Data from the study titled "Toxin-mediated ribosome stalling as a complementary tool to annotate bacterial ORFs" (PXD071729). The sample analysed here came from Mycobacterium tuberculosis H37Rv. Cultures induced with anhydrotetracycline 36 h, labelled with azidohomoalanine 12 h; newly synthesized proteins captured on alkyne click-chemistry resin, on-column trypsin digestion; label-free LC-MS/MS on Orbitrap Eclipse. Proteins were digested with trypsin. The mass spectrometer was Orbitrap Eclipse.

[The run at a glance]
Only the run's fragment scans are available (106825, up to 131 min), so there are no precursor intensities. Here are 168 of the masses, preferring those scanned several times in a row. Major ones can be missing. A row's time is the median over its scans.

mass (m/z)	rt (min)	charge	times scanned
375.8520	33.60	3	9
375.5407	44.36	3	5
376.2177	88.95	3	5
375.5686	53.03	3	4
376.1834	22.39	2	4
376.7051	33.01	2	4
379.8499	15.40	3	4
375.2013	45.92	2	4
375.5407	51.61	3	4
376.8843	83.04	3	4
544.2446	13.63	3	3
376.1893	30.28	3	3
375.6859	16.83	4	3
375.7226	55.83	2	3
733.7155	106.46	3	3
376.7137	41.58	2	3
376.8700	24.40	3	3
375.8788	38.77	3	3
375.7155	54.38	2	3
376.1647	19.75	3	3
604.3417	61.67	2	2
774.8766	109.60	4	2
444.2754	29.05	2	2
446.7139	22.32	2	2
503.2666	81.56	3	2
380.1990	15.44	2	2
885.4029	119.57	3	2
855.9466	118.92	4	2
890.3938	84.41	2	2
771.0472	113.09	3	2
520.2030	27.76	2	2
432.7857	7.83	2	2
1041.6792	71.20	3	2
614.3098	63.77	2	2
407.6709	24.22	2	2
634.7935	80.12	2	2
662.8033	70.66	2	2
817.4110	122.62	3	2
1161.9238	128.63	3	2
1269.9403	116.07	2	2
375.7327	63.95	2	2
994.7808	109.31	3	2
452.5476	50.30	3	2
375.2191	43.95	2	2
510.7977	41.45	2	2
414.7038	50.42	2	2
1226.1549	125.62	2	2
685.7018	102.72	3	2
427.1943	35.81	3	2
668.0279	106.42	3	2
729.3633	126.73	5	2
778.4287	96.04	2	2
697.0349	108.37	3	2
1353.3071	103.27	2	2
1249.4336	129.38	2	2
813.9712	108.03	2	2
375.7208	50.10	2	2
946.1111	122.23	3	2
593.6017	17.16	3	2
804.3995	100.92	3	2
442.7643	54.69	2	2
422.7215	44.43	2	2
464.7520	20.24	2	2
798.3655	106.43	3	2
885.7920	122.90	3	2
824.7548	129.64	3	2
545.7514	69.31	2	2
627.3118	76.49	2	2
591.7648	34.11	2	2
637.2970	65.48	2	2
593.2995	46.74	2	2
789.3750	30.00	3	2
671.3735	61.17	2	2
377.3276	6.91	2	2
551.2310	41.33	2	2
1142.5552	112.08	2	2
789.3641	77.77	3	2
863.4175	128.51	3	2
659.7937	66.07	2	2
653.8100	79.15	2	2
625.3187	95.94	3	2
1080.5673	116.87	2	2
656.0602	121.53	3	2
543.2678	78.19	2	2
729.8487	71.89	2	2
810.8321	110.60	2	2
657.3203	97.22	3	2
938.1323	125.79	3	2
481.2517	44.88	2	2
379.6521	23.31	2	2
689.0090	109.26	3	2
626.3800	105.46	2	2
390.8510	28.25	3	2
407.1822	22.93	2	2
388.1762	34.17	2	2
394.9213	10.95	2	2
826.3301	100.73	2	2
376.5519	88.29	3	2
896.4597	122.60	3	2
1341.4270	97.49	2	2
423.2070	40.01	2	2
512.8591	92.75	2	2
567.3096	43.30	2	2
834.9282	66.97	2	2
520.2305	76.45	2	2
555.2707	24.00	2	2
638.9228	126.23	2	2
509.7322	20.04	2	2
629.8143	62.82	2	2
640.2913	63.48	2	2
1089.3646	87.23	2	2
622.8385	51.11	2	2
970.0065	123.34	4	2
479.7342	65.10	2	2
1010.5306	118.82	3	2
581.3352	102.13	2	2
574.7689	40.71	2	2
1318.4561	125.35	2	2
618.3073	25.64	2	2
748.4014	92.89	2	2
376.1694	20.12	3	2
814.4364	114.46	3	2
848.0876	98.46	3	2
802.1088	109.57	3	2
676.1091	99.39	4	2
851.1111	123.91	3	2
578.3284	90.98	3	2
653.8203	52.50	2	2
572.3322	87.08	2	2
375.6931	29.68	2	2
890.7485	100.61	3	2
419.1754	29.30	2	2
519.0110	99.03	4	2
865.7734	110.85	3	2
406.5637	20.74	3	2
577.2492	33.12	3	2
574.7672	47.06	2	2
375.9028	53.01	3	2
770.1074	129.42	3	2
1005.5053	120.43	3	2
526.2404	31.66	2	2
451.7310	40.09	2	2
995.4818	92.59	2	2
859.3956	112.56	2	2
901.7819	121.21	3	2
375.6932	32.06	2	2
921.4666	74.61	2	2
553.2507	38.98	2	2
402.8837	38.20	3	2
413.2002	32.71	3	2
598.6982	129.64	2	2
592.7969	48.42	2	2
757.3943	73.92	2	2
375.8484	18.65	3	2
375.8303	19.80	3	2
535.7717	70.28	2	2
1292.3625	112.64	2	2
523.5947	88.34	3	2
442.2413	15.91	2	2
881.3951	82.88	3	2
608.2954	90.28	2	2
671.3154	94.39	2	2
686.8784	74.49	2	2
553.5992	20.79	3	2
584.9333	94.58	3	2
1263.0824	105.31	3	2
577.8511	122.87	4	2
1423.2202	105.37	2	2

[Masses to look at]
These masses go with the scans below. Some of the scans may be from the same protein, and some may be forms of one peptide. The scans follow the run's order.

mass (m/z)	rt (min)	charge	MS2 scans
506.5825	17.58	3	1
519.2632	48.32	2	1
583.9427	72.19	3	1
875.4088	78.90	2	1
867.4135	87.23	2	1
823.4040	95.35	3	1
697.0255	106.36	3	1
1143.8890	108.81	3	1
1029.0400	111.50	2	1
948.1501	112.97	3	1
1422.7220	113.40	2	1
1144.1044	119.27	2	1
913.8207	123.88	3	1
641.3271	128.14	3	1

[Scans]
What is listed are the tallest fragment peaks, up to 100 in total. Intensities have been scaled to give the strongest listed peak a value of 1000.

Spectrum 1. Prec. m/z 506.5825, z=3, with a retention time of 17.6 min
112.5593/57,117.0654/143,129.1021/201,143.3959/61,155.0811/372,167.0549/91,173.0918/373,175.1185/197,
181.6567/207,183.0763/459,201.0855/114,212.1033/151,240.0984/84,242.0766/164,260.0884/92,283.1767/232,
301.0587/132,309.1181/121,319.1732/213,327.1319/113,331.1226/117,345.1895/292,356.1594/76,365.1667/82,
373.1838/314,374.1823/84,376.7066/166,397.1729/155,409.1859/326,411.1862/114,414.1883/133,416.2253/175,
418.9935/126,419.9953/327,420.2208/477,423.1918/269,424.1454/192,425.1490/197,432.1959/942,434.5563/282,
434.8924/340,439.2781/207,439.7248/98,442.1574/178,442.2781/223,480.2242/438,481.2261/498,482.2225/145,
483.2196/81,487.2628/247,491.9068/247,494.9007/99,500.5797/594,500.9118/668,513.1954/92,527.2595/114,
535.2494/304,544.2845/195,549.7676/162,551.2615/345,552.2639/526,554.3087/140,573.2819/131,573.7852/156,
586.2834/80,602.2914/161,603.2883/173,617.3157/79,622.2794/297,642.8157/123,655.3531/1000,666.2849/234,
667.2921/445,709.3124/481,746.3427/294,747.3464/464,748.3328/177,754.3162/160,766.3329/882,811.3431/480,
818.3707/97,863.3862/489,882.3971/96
Matched peaks: 175.1185 -> y1; 319.1732 -> y3; 420.2208 -> y4; 535.2494 -> y5; 622.2794 -> y6; 709.3124 -> y7; 766.3329 -> y8; 863.3862 -> y9; 432.1959 -> y9(2+); 573.2819 -> y12(2+); 434.5563 -> y13(3+); 373.1838 -> b3; 527.2595 -> b5; 655.3531 -> b6; 376.7066 -> b7(2+); 549.7676 -> b11(2+); 423.1918 -> y9-H2O(2+); 642.8157 -> y13-NH3(2+); 356.1594 -> b3-NH3; 439.7248 -> b9-H2O(2+); 345.1895 -> a3; 500.5797 -> precursor-H2O(3+); 500.9118 -> precursor-NH3(3+); 155.0811 -> PG internal; 283.1767 -> PGK internal; 439.2781 -> RPGK internal; 434.8924 -> y13(3+) isotope; 573.7852 -> y12(2+) isotope
Proposed sequence: TDRPGKPGSSDTSGR (firm)
From: ATP synthase subunit beta (atpD, P9WPU5)
Probably co-isolated: EAGSDAASM(ox)R (2+), giving 201.0855 -> b2; 409.1859 -> y3; 480.2242 -> y4; 551.2615 -> y5; 666.2849 -> y6

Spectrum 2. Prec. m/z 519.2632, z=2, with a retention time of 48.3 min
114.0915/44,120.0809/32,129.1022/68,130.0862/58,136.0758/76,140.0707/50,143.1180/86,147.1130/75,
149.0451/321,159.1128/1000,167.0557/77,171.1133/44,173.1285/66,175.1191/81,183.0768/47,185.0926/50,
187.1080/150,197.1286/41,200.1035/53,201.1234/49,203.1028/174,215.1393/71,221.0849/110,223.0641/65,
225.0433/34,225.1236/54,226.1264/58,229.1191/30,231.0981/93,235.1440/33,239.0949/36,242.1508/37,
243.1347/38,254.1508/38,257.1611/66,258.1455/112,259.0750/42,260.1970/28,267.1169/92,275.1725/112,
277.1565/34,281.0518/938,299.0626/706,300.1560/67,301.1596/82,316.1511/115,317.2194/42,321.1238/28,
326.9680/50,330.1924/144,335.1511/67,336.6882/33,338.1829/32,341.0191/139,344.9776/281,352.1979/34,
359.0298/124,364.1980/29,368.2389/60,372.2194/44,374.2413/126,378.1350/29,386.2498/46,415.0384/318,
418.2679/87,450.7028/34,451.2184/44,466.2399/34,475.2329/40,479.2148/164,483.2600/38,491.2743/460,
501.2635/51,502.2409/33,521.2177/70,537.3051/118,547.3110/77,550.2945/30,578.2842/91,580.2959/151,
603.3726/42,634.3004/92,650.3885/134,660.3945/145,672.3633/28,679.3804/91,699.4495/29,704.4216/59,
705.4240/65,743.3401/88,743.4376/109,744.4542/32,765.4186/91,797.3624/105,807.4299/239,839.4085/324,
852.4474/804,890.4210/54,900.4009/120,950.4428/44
Matched peaks: 147.1130 -> y1; 260.1970 -> y2; 317.2194 -> y3; 418.2679 -> y4; 547.3110 -> y5; 660.3945 -> y6; 807.4299 -> y7; 231.0981 -> b2; 378.1350 -> b3; 129.1022 -> y1-H2O; 130.0862 -> y1-NH3; 201.1234 -> y4-NH3(2+); 203.1028 -> a2
Proposed sequence: TEM(ox)LETGLK (good)
From: ATP synthase subunit beta (atpD, P9WPU5)

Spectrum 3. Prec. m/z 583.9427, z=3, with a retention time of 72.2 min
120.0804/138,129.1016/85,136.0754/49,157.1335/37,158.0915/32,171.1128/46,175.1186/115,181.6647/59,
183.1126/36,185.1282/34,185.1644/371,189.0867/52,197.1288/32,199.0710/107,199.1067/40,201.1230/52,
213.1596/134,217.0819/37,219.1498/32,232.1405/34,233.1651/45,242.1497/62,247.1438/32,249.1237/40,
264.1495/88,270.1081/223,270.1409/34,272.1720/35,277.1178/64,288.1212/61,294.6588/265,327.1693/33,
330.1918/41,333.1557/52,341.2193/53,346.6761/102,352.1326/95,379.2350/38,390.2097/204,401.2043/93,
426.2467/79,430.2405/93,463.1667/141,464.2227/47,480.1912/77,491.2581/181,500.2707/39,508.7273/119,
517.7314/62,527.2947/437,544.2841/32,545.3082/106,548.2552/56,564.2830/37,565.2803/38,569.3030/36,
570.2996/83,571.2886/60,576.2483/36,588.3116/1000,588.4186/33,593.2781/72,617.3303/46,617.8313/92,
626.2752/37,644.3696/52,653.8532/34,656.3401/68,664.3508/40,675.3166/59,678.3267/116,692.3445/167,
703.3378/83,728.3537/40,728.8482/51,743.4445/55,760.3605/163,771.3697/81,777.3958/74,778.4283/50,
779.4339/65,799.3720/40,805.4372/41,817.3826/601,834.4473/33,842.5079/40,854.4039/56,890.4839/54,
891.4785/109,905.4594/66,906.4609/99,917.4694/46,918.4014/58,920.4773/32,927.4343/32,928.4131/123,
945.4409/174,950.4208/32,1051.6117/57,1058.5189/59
Matched peaks: 175.1186 -> y1; 430.2405 -> y4; 527.2947 -> y5; 264.1495 -> y5(2+); 656.3401 -> y6; 771.3697 -> y7; 918.4014 -> y8; 675.3166 -> y12(2+); 217.0819 -> b2; 288.1212 -> b3; 401.2043 -> b4; 500.2707 -> b5; 158.0915 -> y1-NH3; 854.4039 -> y8-CH4SO; 199.0710 -> b2-H2O; 270.1081 -> b3-H2O; 189.0867 -> a2; 120.0804 -> immonium F
Proposed sequence: DTALVFGQM(ox)DEPPGTR (firm)
From: ATP synthase subunit beta (atpD, P9WPU5)
Probably co-isolated: VIQGFM(ox)IQGGDPTGTGR (3+), giving 213.1596 -> b2; 232.1405 -> y2; 341.2193 -> b3; 390.2097 -> y4; 491.2581 -> y5; 545.3082 -> b5; 588.3116 -> y6; 692.3445 -> b6; 703.3378 -> y7; 760.3605 -> y8; 817.3826 -> y9; 945.4409 -> y10; 1058.5189 -> y11

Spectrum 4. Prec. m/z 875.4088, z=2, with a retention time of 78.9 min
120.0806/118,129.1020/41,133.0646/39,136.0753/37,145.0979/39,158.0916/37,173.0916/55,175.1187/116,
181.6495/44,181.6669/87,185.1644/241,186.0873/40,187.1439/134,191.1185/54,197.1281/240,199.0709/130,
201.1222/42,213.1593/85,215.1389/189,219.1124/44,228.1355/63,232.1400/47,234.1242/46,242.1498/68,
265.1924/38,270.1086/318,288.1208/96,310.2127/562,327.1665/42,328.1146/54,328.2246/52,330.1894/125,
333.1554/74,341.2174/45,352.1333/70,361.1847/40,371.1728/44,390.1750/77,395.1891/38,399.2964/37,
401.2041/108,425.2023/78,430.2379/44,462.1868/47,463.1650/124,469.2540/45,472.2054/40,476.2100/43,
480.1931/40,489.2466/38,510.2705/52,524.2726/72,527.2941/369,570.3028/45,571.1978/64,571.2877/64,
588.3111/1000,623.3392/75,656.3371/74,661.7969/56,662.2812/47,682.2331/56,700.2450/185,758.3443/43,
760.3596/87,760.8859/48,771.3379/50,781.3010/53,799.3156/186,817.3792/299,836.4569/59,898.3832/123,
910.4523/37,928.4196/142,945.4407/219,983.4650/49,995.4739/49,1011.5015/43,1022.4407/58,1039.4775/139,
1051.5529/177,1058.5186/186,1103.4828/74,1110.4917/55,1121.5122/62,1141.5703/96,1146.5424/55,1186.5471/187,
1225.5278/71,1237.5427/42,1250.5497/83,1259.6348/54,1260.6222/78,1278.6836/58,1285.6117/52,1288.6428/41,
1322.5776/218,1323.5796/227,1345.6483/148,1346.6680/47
Same neutral mass as scan 3, in a different charge state, but 7 min later. Recurring here: that scan's b3, b4, y1, y4, y5 and y6.
Matched peaks: 175.1187 -> y1; 430.2379 -> y4; 527.2941 -> y5; 656.3371 -> y6; 1103.4828 -> y10; 1250.5497 -> y11; 288.1208 -> b3; 401.2041 -> b4; 158.0916 -> y1-NH3; 510.2705 -> y5-NH3; 1039.4775 -> y10-CH4SO; 1186.5471 -> y11-CH4SO; 1285.6117 -> y12-CH4SO; 199.0709 -> b2-H2O; 270.1086 -> b3-H2O; 120.0806 -> immonium F
Proposed sequence: DTALVFGQM(ox)DEPPGTR (firm)
From: ATP synthase subunit beta (atpD, P9WPU5)
Probably co-isolated: ITIVPDDGGEEVVYDK (2+), giving 215.1389 -> b2; 328.2246 -> b3; 425.2023 -> y3; 524.2726 -> y4; 623.3392 -> y5; 995.4739 -> y9; 1110.4917 -> y10; 1225.5278 -> y11; 1322.5776 -> y12

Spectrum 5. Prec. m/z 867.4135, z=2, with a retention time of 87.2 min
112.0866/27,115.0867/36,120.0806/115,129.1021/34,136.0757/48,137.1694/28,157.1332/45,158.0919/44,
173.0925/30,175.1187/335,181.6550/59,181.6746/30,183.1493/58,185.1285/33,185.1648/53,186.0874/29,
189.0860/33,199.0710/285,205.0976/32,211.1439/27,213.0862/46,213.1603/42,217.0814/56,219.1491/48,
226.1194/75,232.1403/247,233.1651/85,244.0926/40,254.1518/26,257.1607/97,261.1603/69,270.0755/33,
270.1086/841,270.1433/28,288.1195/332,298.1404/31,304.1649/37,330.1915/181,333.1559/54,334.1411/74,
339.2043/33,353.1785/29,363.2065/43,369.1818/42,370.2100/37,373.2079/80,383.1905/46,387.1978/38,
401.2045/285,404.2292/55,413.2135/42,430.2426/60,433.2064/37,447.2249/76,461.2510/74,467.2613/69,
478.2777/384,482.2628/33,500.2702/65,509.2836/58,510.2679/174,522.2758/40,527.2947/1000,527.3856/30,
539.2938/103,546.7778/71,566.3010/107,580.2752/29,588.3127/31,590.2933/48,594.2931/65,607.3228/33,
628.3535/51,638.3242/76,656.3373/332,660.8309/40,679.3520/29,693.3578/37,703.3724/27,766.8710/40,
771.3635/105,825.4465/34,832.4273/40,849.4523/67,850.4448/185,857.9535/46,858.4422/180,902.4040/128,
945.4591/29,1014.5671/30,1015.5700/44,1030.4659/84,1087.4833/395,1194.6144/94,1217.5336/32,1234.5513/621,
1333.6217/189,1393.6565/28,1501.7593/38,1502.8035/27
Compared with scan 4, the neutral mass is about 15.99 Da lighter. The peaks in common include that scan's b3, b4, y1, y4, y5 and y6. Shifted by that mass: that scan's y10 to 1087.4833, y11 to 1234.5513.
Matched peaks: 175.1187 -> y1; 430.2426 -> y4; 527.2947 -> y5; 656.3373 -> y6; 771.3635 -> y7; 902.4040 -> y8; 1030.4659 -> y9; 1087.4833 -> y10; 1234.5513 -> y11; 1333.6217 -> y12; 217.0814 -> b2; 288.1195 -> b3; 401.2045 -> b4; 500.2702 -> b5; 832.4273 -> b8; 158.0919 -> y1-NH3; 413.2135 -> y4-NH3; 509.2836 -> y5-H2O; 510.2679 -> y5-NH3; 638.3242 -> y6-H2O; 1217.5336 -> y11-NH3; 199.0710 -> b2-H2O; 270.1086 -> b3-H2O; 383.1905 -> b4-H2O; 482.2628 -> b5-H2O; 945.4591 -> b9-H2O; 189.0860 -> a2; 373.2079 -> a4; 157.1332 -> AL-CO internal; 173.0925 -> TA internal; 185.1285 -> AL internal; 185.1648 -> LV-CO internal; 186.0874 -> GQ internal; 205.0976 -> FG internal; 213.1603 -> LV internal; 304.1649 -> VFG internal; 333.1559 -> FGQ internal; 112.0866 -> immonium R-NH3; 120.0806 -> immonium F
Proposed sequence: DTALVFGQMDEPPGTR (firm)
From: ATP synthase subunit beta (atpD, P9WPU5)

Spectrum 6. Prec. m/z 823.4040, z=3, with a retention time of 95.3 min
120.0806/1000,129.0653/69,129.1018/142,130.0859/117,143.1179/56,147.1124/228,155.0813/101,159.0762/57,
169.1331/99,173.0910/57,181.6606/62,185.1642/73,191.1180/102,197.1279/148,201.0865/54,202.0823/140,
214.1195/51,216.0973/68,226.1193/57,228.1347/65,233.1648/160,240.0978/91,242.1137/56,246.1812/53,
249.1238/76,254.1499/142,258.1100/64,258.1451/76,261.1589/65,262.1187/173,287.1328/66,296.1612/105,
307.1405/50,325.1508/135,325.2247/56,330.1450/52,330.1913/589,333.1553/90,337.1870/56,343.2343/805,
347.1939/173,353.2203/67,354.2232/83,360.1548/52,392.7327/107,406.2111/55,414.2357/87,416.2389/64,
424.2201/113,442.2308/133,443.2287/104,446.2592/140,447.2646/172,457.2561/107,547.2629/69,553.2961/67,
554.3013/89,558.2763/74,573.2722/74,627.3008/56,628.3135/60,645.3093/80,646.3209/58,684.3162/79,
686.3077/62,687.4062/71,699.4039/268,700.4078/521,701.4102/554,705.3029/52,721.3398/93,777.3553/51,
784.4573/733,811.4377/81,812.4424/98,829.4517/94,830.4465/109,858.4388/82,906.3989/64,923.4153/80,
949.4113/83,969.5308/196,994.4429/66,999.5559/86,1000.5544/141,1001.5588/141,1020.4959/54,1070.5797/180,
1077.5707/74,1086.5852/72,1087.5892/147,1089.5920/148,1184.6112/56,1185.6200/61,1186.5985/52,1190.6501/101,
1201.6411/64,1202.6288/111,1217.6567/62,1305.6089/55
Matched peaks: 147.1124 -> y1; 246.1812 -> y2; 343.2343 -> y3; 687.4062 -> y7; 784.4573 -> y8; 392.7327 -> y8(2+); 969.5308 -> y10; 1070.5797 -> y11; 1217.6567 -> y12; 261.1589 -> b2; 721.3398 -> b6; 923.4153 -> b8; 994.4429 -> b9; 129.1018 -> y1-H2O; 130.0859 -> y1-NH3; 325.2247 -> y3-H2O; 573.2722 -> b5-NH3; 906.3989 -> b8-NH3; 233.1648 -> a2; 242.1137 -> PGS internal; 287.1328 -> TGQ internal; 442.2308 -> PGSTV internal; 443.2287 -> LSQN internal; 120.0806 -> immonium F
Proposed sequence: FLSQNMMAAEQFTGQPGSTVPVK (firm)
From: ATP synthase subunit beta (atpD, P9WPU5)

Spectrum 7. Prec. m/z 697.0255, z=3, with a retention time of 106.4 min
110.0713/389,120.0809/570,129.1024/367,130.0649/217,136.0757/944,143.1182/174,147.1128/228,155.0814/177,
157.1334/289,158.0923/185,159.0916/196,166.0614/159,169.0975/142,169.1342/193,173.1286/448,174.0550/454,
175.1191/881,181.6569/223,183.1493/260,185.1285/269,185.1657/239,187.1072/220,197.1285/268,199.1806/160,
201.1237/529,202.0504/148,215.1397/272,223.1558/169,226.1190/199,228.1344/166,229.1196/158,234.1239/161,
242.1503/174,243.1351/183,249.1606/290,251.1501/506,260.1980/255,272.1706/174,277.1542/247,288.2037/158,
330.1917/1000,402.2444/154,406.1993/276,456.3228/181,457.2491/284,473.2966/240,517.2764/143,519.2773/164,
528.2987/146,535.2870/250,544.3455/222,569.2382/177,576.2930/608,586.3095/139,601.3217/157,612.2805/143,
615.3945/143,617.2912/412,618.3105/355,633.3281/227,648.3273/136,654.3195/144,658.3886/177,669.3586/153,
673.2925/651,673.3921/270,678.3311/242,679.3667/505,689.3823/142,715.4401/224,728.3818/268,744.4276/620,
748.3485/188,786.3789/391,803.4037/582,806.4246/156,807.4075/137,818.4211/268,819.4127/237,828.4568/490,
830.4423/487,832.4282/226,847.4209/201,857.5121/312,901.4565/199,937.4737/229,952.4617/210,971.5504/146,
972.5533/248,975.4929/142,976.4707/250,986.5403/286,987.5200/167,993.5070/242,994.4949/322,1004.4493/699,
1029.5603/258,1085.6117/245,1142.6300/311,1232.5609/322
Matched peaks: 147.1128 -> y1; 260.1980 -> y2; 544.3455 -> y5; 673.3921 -> y6; 744.4276 -> y7; 857.5121 -> y8; 986.5403 -> y9; 1085.6117 -> y10; 994.4949 -> y17(2+); 673.2925 -> b6; 786.3789 -> b7; 1004.4493 -> b8; 1232.5609 -> b10; 129.1024 -> y1-H2O; 159.0916 -> immonium W
Proposed sequence: TREGNDLW(diox)VELAEANVLK (good)
From: ATP synthase subunit beta (atpD, P9WPU5)

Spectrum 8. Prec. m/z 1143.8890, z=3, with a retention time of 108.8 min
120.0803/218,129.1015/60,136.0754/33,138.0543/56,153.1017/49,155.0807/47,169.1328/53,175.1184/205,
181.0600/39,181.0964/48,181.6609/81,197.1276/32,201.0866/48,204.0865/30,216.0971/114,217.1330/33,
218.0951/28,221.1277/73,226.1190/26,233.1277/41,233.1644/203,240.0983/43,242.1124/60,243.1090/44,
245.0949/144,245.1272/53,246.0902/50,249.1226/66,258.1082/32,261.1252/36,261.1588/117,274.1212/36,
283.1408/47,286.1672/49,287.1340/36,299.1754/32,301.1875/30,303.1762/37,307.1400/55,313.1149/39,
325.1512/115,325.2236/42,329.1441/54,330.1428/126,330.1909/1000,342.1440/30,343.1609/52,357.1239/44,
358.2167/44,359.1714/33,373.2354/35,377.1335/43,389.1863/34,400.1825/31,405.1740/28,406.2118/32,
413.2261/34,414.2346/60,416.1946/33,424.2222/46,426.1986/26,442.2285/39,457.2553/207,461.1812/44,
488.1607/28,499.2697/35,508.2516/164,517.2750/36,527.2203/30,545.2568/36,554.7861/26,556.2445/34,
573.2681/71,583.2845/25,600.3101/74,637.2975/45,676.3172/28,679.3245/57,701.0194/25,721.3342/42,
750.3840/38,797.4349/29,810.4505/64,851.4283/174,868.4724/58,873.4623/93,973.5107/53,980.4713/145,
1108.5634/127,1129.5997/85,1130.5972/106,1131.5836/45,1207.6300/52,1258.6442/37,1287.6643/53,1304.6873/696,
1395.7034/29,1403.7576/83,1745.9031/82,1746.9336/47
Compared with scan 6, this peptide measures about 961.45 Da heavier. The peaks in common include that scan's b2 and b6. Shifted by that mass, divided by the ion's charge: scan 6's y1 to 1108.5634 (y9 here), y2 to 1207.6300 (y10 here), y3 to 1304.6873 (y11 here), y8 to 1745.9031 (y16 here), y8(2+) to 873.4623 (y16(2+) here).
Matched peaks: 175.1184 -> y1; 508.2516 -> y4; 637.2975 -> y5; 750.3840 -> y6; 851.4283 -> y7; 980.4713 -> y8; 1108.5634 -> y9; 554.7861 -> y9(2+); 1207.6300 -> y10; 1304.6873 -> y11; 1403.7576 -> y12; 1745.9031 -> y16; 873.4623 -> y16(2+); 261.1588 -> b2; 721.3342 -> b6; 1287.6643 -> y11-NH3; 573.2681 -> b5-NH3; 233.1644 -> a2; 242.1124 -> PGS internal; 274.1212 -> MAA internal; 283.1408 -> GQP internal; 287.1340 -> TGQ internal; 325.2236 -> PVK internal; 329.1441 -> AEQ internal; 330.1428 -> SQN internal; 343.1609 -> PGST internal; 377.1335 -> NMM internal; 400.1825 -> AAEQ internal; 442.2285 -> PGSTV internal; 461.1812 -> SQNM internal; 120.0803 -> immonium F
Proposed sequence: FLSQNMMAAEQFTGQPGSTVPVKETIEAFDR (good)
From: ATP synthase subunit beta (atpD, P9WPU5)

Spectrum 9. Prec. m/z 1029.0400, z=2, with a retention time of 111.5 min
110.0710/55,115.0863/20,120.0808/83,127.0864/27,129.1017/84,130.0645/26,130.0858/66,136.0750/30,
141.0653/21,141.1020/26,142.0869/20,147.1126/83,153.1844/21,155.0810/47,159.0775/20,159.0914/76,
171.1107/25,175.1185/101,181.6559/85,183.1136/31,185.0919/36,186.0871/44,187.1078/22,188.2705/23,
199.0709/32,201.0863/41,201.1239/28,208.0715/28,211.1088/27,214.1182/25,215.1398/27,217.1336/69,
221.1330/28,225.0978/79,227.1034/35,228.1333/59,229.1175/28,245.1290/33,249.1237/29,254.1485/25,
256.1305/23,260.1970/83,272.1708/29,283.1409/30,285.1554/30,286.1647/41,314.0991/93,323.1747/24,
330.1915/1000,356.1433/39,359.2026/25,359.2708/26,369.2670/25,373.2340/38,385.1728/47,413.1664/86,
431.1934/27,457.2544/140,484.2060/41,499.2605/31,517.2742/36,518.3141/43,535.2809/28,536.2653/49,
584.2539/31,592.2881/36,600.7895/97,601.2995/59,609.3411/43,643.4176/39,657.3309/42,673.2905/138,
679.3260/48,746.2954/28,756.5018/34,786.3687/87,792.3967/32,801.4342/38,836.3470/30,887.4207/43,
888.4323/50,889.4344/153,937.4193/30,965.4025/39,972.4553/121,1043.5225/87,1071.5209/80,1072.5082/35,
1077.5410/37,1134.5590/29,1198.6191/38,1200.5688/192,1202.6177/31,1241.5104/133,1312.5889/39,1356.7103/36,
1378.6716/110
Against scan 7, this peptide measures about 31.99 Da lighter. Recurring here: that scan's b6, b7, y1 and y2. Moved by the same mass: scan 7's b8 to 972.4553, b10 to 1200.5688.
Matched peaks: 147.1126 -> y1; 260.1970 -> y2; 359.2708 -> y3; 673.2905 -> b6; 786.3687 -> b7; 972.4553 -> b8; 1071.5209 -> b9; 536.2653 -> b9(2+); 1200.5688 -> b10; 600.7895 -> b10(2+); 657.3309 -> b11(2+); 129.1017 -> y1-H2O; 130.0858 -> y1-NH3; 359.2026 -> a3; 1043.5225 -> a9; 285.1554 -> ANV internal; 159.0914 -> immonium W
Proposed sequence: TREGNDLWVELAEANVLK (firm)
From: ATP synthase subunit beta (atpD, P9WPU5)

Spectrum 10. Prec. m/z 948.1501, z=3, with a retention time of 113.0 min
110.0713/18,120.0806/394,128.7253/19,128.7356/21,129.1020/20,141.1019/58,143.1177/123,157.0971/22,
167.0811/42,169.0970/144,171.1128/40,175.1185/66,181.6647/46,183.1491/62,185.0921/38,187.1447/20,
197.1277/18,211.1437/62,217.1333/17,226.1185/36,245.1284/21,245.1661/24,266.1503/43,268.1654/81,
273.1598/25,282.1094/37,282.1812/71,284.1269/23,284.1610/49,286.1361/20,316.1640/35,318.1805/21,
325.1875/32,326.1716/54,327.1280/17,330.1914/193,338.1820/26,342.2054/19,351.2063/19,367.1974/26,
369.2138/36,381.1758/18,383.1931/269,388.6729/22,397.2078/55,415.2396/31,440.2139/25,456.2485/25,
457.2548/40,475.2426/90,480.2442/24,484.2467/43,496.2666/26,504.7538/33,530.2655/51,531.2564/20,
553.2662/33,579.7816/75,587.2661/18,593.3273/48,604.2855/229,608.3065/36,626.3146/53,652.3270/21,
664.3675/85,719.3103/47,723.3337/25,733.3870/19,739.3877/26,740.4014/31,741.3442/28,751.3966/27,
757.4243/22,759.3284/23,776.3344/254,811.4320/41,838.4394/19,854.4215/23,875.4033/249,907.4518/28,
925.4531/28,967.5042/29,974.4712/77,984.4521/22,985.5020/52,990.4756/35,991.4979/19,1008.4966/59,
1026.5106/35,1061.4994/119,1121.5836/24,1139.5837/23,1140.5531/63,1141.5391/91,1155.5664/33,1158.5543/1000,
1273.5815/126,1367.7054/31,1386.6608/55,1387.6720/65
Matched peaks: 175.1185 -> y1; 338.1820 -> y2; 475.2426 -> y3; 604.2855 -> y4; 719.3103 -> y5; 776.3344 -> y6; 388.6729 -> y6(2+); 875.4033 -> y7; 974.4712 -> y8; 1061.4994 -> y9; 531.2564 -> y9(2+); 1158.5543 -> y10; 579.7816 -> y10(2+); 1273.5815 -> y11; 1386.6608 -> y12; 171.1128 -> b2; 318.1805 -> b3; 415.2396 -> b4; 1140.5531 -> y10-H2O; 1141.5391 -> y10-NH3; 143.1177 -> a2; 129.1020 -> VG-CO internal; 141.1019 -> PA-CO internal; 157.0971 -> VG internal; 167.0811 -> PS-H2O internal; 169.0970 -> PA internal; 183.1491 -> PL-CO internal; 185.0921 -> PS internal; 211.1437 -> PL internal; 217.1333 -> FP-CO internal; 245.1284 -> FP internal; 266.1503 -> PSV-H2O internal; 268.1654 -> PAV internal; 282.1812 -> PLA internal; 284.1610 -> PSV internal; 316.1640 -> FPA internal; 326.1716 -> DPL internal; 342.2054 -> ILD internal; 369.2138 -> PLAS internal; 383.1931 -> PAVD internal; 397.2078 -> DPLA internal; 456.2485 -> PLASS internal; 480.2442 -> PAVDP internal; 593.3273 -> PAVDPL internal; 110.0713 -> immonium H; 120.0806 -> immonium F; 1387.6720 -> y12 isotope
Proposed sequence: GIFPAVDPLASSSTILDPSVVGDEHYR (firm)
From: ATP synthase subunit beta (atpD, P9WPU5)

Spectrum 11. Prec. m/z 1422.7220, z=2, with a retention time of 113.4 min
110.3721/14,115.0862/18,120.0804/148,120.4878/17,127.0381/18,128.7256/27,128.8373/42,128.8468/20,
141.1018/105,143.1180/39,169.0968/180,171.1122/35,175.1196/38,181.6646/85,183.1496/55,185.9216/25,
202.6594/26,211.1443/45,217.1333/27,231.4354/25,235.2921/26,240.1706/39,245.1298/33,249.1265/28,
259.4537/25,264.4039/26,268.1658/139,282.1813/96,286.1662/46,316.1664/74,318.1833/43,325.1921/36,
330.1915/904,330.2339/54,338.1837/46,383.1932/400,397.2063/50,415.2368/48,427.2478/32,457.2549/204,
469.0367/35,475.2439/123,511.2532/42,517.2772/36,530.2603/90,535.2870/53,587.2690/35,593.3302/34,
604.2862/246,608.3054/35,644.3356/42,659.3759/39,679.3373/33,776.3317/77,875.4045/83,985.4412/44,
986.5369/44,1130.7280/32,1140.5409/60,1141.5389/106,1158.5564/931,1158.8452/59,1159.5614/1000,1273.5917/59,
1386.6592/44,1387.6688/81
Matched peaks: 175.1196 -> y1; 338.1837 -> y2; 475.2439 -> y3; 604.2862 -> y4; 776.3317 -> y6; 875.4045 -> y7; 1158.5564 -> y10; 1273.5917 -> y11; 1386.6592 -> y12; 171.1122 -> b2; 318.1833 -> b3; 415.2368 -> b4; 1140.5409 -> y10-H2O; 1141.5389 -> y10-NH3; 143.1180 -> a2; 268.1658 -> PAV internal; 282.1813 -> PLA internal; 316.1664 -> FPA internal; 383.1932 -> PAVD internal; 593.3302 -> PAVDPL internal; 120.0804 -> immonium F; 1159.5614 -> y10 isotope; 1387.6688 -> y12 isotope
Proposed sequence: GIFPAVDPLASSSTILDPSVVGDEHYR with an M+2 precursor (good)
From: ATP synthase subunit beta (atpD, P9WPU5)

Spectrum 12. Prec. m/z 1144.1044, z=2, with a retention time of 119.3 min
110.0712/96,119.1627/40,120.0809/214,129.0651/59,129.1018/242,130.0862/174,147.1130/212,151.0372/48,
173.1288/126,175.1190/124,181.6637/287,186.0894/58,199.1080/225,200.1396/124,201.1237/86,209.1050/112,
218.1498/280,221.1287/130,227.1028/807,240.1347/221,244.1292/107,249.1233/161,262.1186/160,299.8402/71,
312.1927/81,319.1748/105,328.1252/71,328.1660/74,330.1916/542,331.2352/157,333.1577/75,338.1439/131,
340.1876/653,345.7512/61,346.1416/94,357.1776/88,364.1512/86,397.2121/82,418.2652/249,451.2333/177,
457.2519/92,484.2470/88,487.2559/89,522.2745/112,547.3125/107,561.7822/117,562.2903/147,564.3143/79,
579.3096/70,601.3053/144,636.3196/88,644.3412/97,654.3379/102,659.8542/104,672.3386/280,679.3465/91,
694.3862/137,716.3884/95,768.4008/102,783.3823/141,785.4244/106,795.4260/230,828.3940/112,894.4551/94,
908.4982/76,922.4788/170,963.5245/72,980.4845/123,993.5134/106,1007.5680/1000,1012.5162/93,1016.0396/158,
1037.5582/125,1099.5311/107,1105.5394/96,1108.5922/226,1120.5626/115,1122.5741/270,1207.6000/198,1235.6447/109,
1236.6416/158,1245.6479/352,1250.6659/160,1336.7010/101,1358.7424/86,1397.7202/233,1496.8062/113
Matched peaks: 147.1130 -> y1; 218.1498 -> y2; 331.2352 -> y3; 418.2652 -> y4; 547.3125 -> y5; 694.3862 -> y6; 795.4260 -> y7; 908.4982 -> y8; 1037.5582 -> y9; 1108.5922 -> y10; 1245.6479 -> y11; 1358.7424 -> y12; 484.2470 -> b5; 1250.6659 -> b12; 129.1018 -> y1-H2O; 130.0862 -> y1-NH3; 200.1396 -> y2-H2O; 201.1237 -> y2-NH3; 240.1347 -> b3-H2O; 579.3096 -> b6-H2O; 333.1577 -> FNA internal; 340.1876 -> IPE internal; 346.1416 -> FES-H2O internal; 364.1512 -> FES internal; 451.2333 -> LHAE internal; 487.2559 -> PELF internal; 672.3386 -> PELFNA internal; 110.0712 -> immonium H; 120.0809 -> immonium F
Proposed sequence: GSIPELFNALHAEITFESLAK (firm)
From: ATP synthase subunit beta (atpD, P9WPU5)

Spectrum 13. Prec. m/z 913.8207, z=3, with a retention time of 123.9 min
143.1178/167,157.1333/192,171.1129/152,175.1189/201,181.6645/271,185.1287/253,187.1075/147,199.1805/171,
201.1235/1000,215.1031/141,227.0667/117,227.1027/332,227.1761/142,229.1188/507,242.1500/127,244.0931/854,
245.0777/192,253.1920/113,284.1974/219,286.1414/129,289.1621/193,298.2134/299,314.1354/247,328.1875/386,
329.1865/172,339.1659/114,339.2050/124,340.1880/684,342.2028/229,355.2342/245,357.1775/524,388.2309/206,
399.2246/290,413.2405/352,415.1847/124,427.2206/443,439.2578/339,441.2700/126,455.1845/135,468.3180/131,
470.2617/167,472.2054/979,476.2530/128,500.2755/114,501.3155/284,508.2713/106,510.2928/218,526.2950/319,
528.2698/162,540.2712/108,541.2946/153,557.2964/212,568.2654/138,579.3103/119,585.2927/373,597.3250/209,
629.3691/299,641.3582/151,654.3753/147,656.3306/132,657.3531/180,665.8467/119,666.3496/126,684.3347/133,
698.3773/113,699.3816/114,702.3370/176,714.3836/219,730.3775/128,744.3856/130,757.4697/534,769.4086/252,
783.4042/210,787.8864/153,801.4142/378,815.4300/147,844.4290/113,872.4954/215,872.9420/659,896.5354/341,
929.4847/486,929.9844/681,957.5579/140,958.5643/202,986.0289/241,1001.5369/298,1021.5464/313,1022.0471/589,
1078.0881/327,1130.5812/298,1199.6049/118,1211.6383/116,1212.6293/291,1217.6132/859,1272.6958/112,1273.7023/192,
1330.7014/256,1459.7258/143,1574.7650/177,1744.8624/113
Matched peaks: 175.1189 -> y1; 289.1621 -> y2; 388.2309 -> y3; 501.3155 -> y4; 629.3691 -> y5; 757.4697 -> y6; 872.4954 -> y7; 1001.5369 -> y8; 1130.5812 -> y9; 1217.6132 -> y10; 1330.7014 -> y11; 665.8467 -> y11(2+); 1459.7258 -> y12; 730.3775 -> y12(2+); 1574.7650 -> y13; 787.8864 -> y13(2+); 844.4290 -> y14(2+); 1744.8624 -> y15; 872.9420 -> y15(2+); 929.4847 -> y16(2+); 986.0289 -> y17(2+); 1021.5464 -> y18(2+); 1078.0881 -> y19(2+); 229.1188 -> b2; 357.1775 -> b3; 472.2054 -> b4; 585.2927 -> b5; 698.3773 -> b6; 769.4086 -> b7; 1199.6049 -> y10-H2O; 339.1659 -> b3-H2O; 455.1845 -> b4-NH3; 568.2654 -> b5-NH3; 201.1235 -> a2; 329.1865 -> a3; 557.2964 -> a5; 143.1178 -> LG-CO internal; 157.1333 -> IA-CO internal; 171.1129 -> LG internal; 185.1287 -> IA internal; 199.1805 -> II-CO internal; 227.0667 -> DE-H2O internal; 227.1761 -> II internal; 242.1500 -> LQ internal; 244.0931 -> QD internal; 245.0777 -> DE internal; 284.1974 -> ILG internal; 286.1414 -> GID internal; 298.2134 -> IIA internal; 342.2028 -> DII internal; 355.2342 -> AILG internal; 399.2246 -> LGID internal; 413.2405 -> DIIA internal; 415.1847 -> GIDE internal; 470.2617 -> LQDI internal; 666.3496 -> y11(2+) isotope; 929.9844 -> y16(2+) isotope; 1022.0471 -> y18(2+) isotope
Proposed sequence: DLQDIIAILGIDELSEEDKQLVNR (firm)
From: ATP synthase subunit beta (atpD, P9WPU5)

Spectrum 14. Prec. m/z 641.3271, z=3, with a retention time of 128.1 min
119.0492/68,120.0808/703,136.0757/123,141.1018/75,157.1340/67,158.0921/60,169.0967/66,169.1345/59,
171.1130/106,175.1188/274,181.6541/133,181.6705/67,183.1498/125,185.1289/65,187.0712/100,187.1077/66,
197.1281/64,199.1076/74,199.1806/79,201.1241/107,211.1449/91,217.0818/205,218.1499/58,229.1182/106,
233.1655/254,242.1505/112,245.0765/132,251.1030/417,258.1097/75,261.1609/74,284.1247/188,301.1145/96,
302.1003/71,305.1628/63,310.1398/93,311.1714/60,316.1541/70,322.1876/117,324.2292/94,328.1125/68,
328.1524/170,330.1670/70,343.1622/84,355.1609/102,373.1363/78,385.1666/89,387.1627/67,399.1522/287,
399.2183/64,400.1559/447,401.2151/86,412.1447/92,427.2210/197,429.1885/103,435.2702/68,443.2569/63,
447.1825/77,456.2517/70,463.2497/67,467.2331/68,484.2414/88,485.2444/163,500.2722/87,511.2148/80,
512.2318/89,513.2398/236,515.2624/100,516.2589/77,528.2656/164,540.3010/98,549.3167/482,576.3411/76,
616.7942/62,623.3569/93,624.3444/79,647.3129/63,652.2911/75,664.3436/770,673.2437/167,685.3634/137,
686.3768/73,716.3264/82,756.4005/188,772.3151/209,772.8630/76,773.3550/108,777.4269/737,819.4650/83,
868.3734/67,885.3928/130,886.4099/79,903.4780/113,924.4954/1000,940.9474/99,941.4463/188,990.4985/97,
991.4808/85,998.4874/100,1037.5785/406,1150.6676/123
Matched peaks: 175.1188 -> y1; 322.1876 -> y2; 435.2702 -> y3; 549.3167 -> y4; 664.3436 -> y5; 777.4269 -> y6; 924.4954 -> y7; 1037.5785 -> y8; 1150.6676 -> y9; 245.0765 -> b2; 373.1363 -> b3; 673.2437 -> b6; 772.3151 -> b7; 885.3928 -> b8; 998.4874 -> b9; 158.0921 -> y1-NH3; 305.1628 -> y2-NH3; 647.3129 -> y5-NH3; 412.1447 -> b4-H2O; 868.3734 -> b8-NH3; 217.0818 -> a2; 201.1241 -> ID-CO internal; 229.1182 -> ID internal; 233.1655 -> LF-CO internal; 258.1097 -> EQ internal; 261.1609 -> LF internal; 301.1145 -> GQD internal; 343.1622 -> QDV internal; 120.0808 -> immonium F
Proposed sequence: DEQGQDVLLFIDNIFR (firm)
From: ATP synthase subunit beta (atpD, P9WPU5)

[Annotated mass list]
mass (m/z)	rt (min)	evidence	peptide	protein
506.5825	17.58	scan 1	TDRPGKPGSSDTSGR	atpD
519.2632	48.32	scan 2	TEM(ox)LETGLK	atpD
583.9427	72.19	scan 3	DTALVFGQM(ox)DEPPGTR	atpD
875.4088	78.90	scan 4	DTALVFGQM(ox)DEPPGTR	atpD
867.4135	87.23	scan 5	DTALVFGQMDEPPGTR	atpD
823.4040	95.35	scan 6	FLSQNMMAAEQFTGQPGSTVPVK	atpD
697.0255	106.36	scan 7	TREGNDLW(diox)VELAEANVLK	atpD
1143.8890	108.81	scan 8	FLSQNMMAAEQFTGQPGSTVPVKETIEAFDR	atpD
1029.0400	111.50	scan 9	TREGNDLWVELAEANVLK	atpD
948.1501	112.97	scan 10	GIFPAVDPLASSSTILDPSVVGDEHYR	atpD
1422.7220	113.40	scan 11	GIFPAVDPLASSSTILDPSVVGDEHYR with an M+2 precursor	atpD
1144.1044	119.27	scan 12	GSIPELFNALHAEITFESLAK	atpD
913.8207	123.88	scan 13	DLQDIIAILGIDELSEEDKQLVNR	atpD
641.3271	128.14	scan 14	DEQGQDVLLFIDNIFR	atpD

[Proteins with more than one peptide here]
- Scans 1, 2, 3, 4, 5, 6, 7, 8, 9, 10, 11, 12, 13 and 14: 10 peptides of ATP synthase subunit beta (atpD, P9WPU5). These scans cover residues 8-22, 38-58, 145-153, 205-238, 254-269, 352-378, 392-415 and 422-452 of its 486 residues.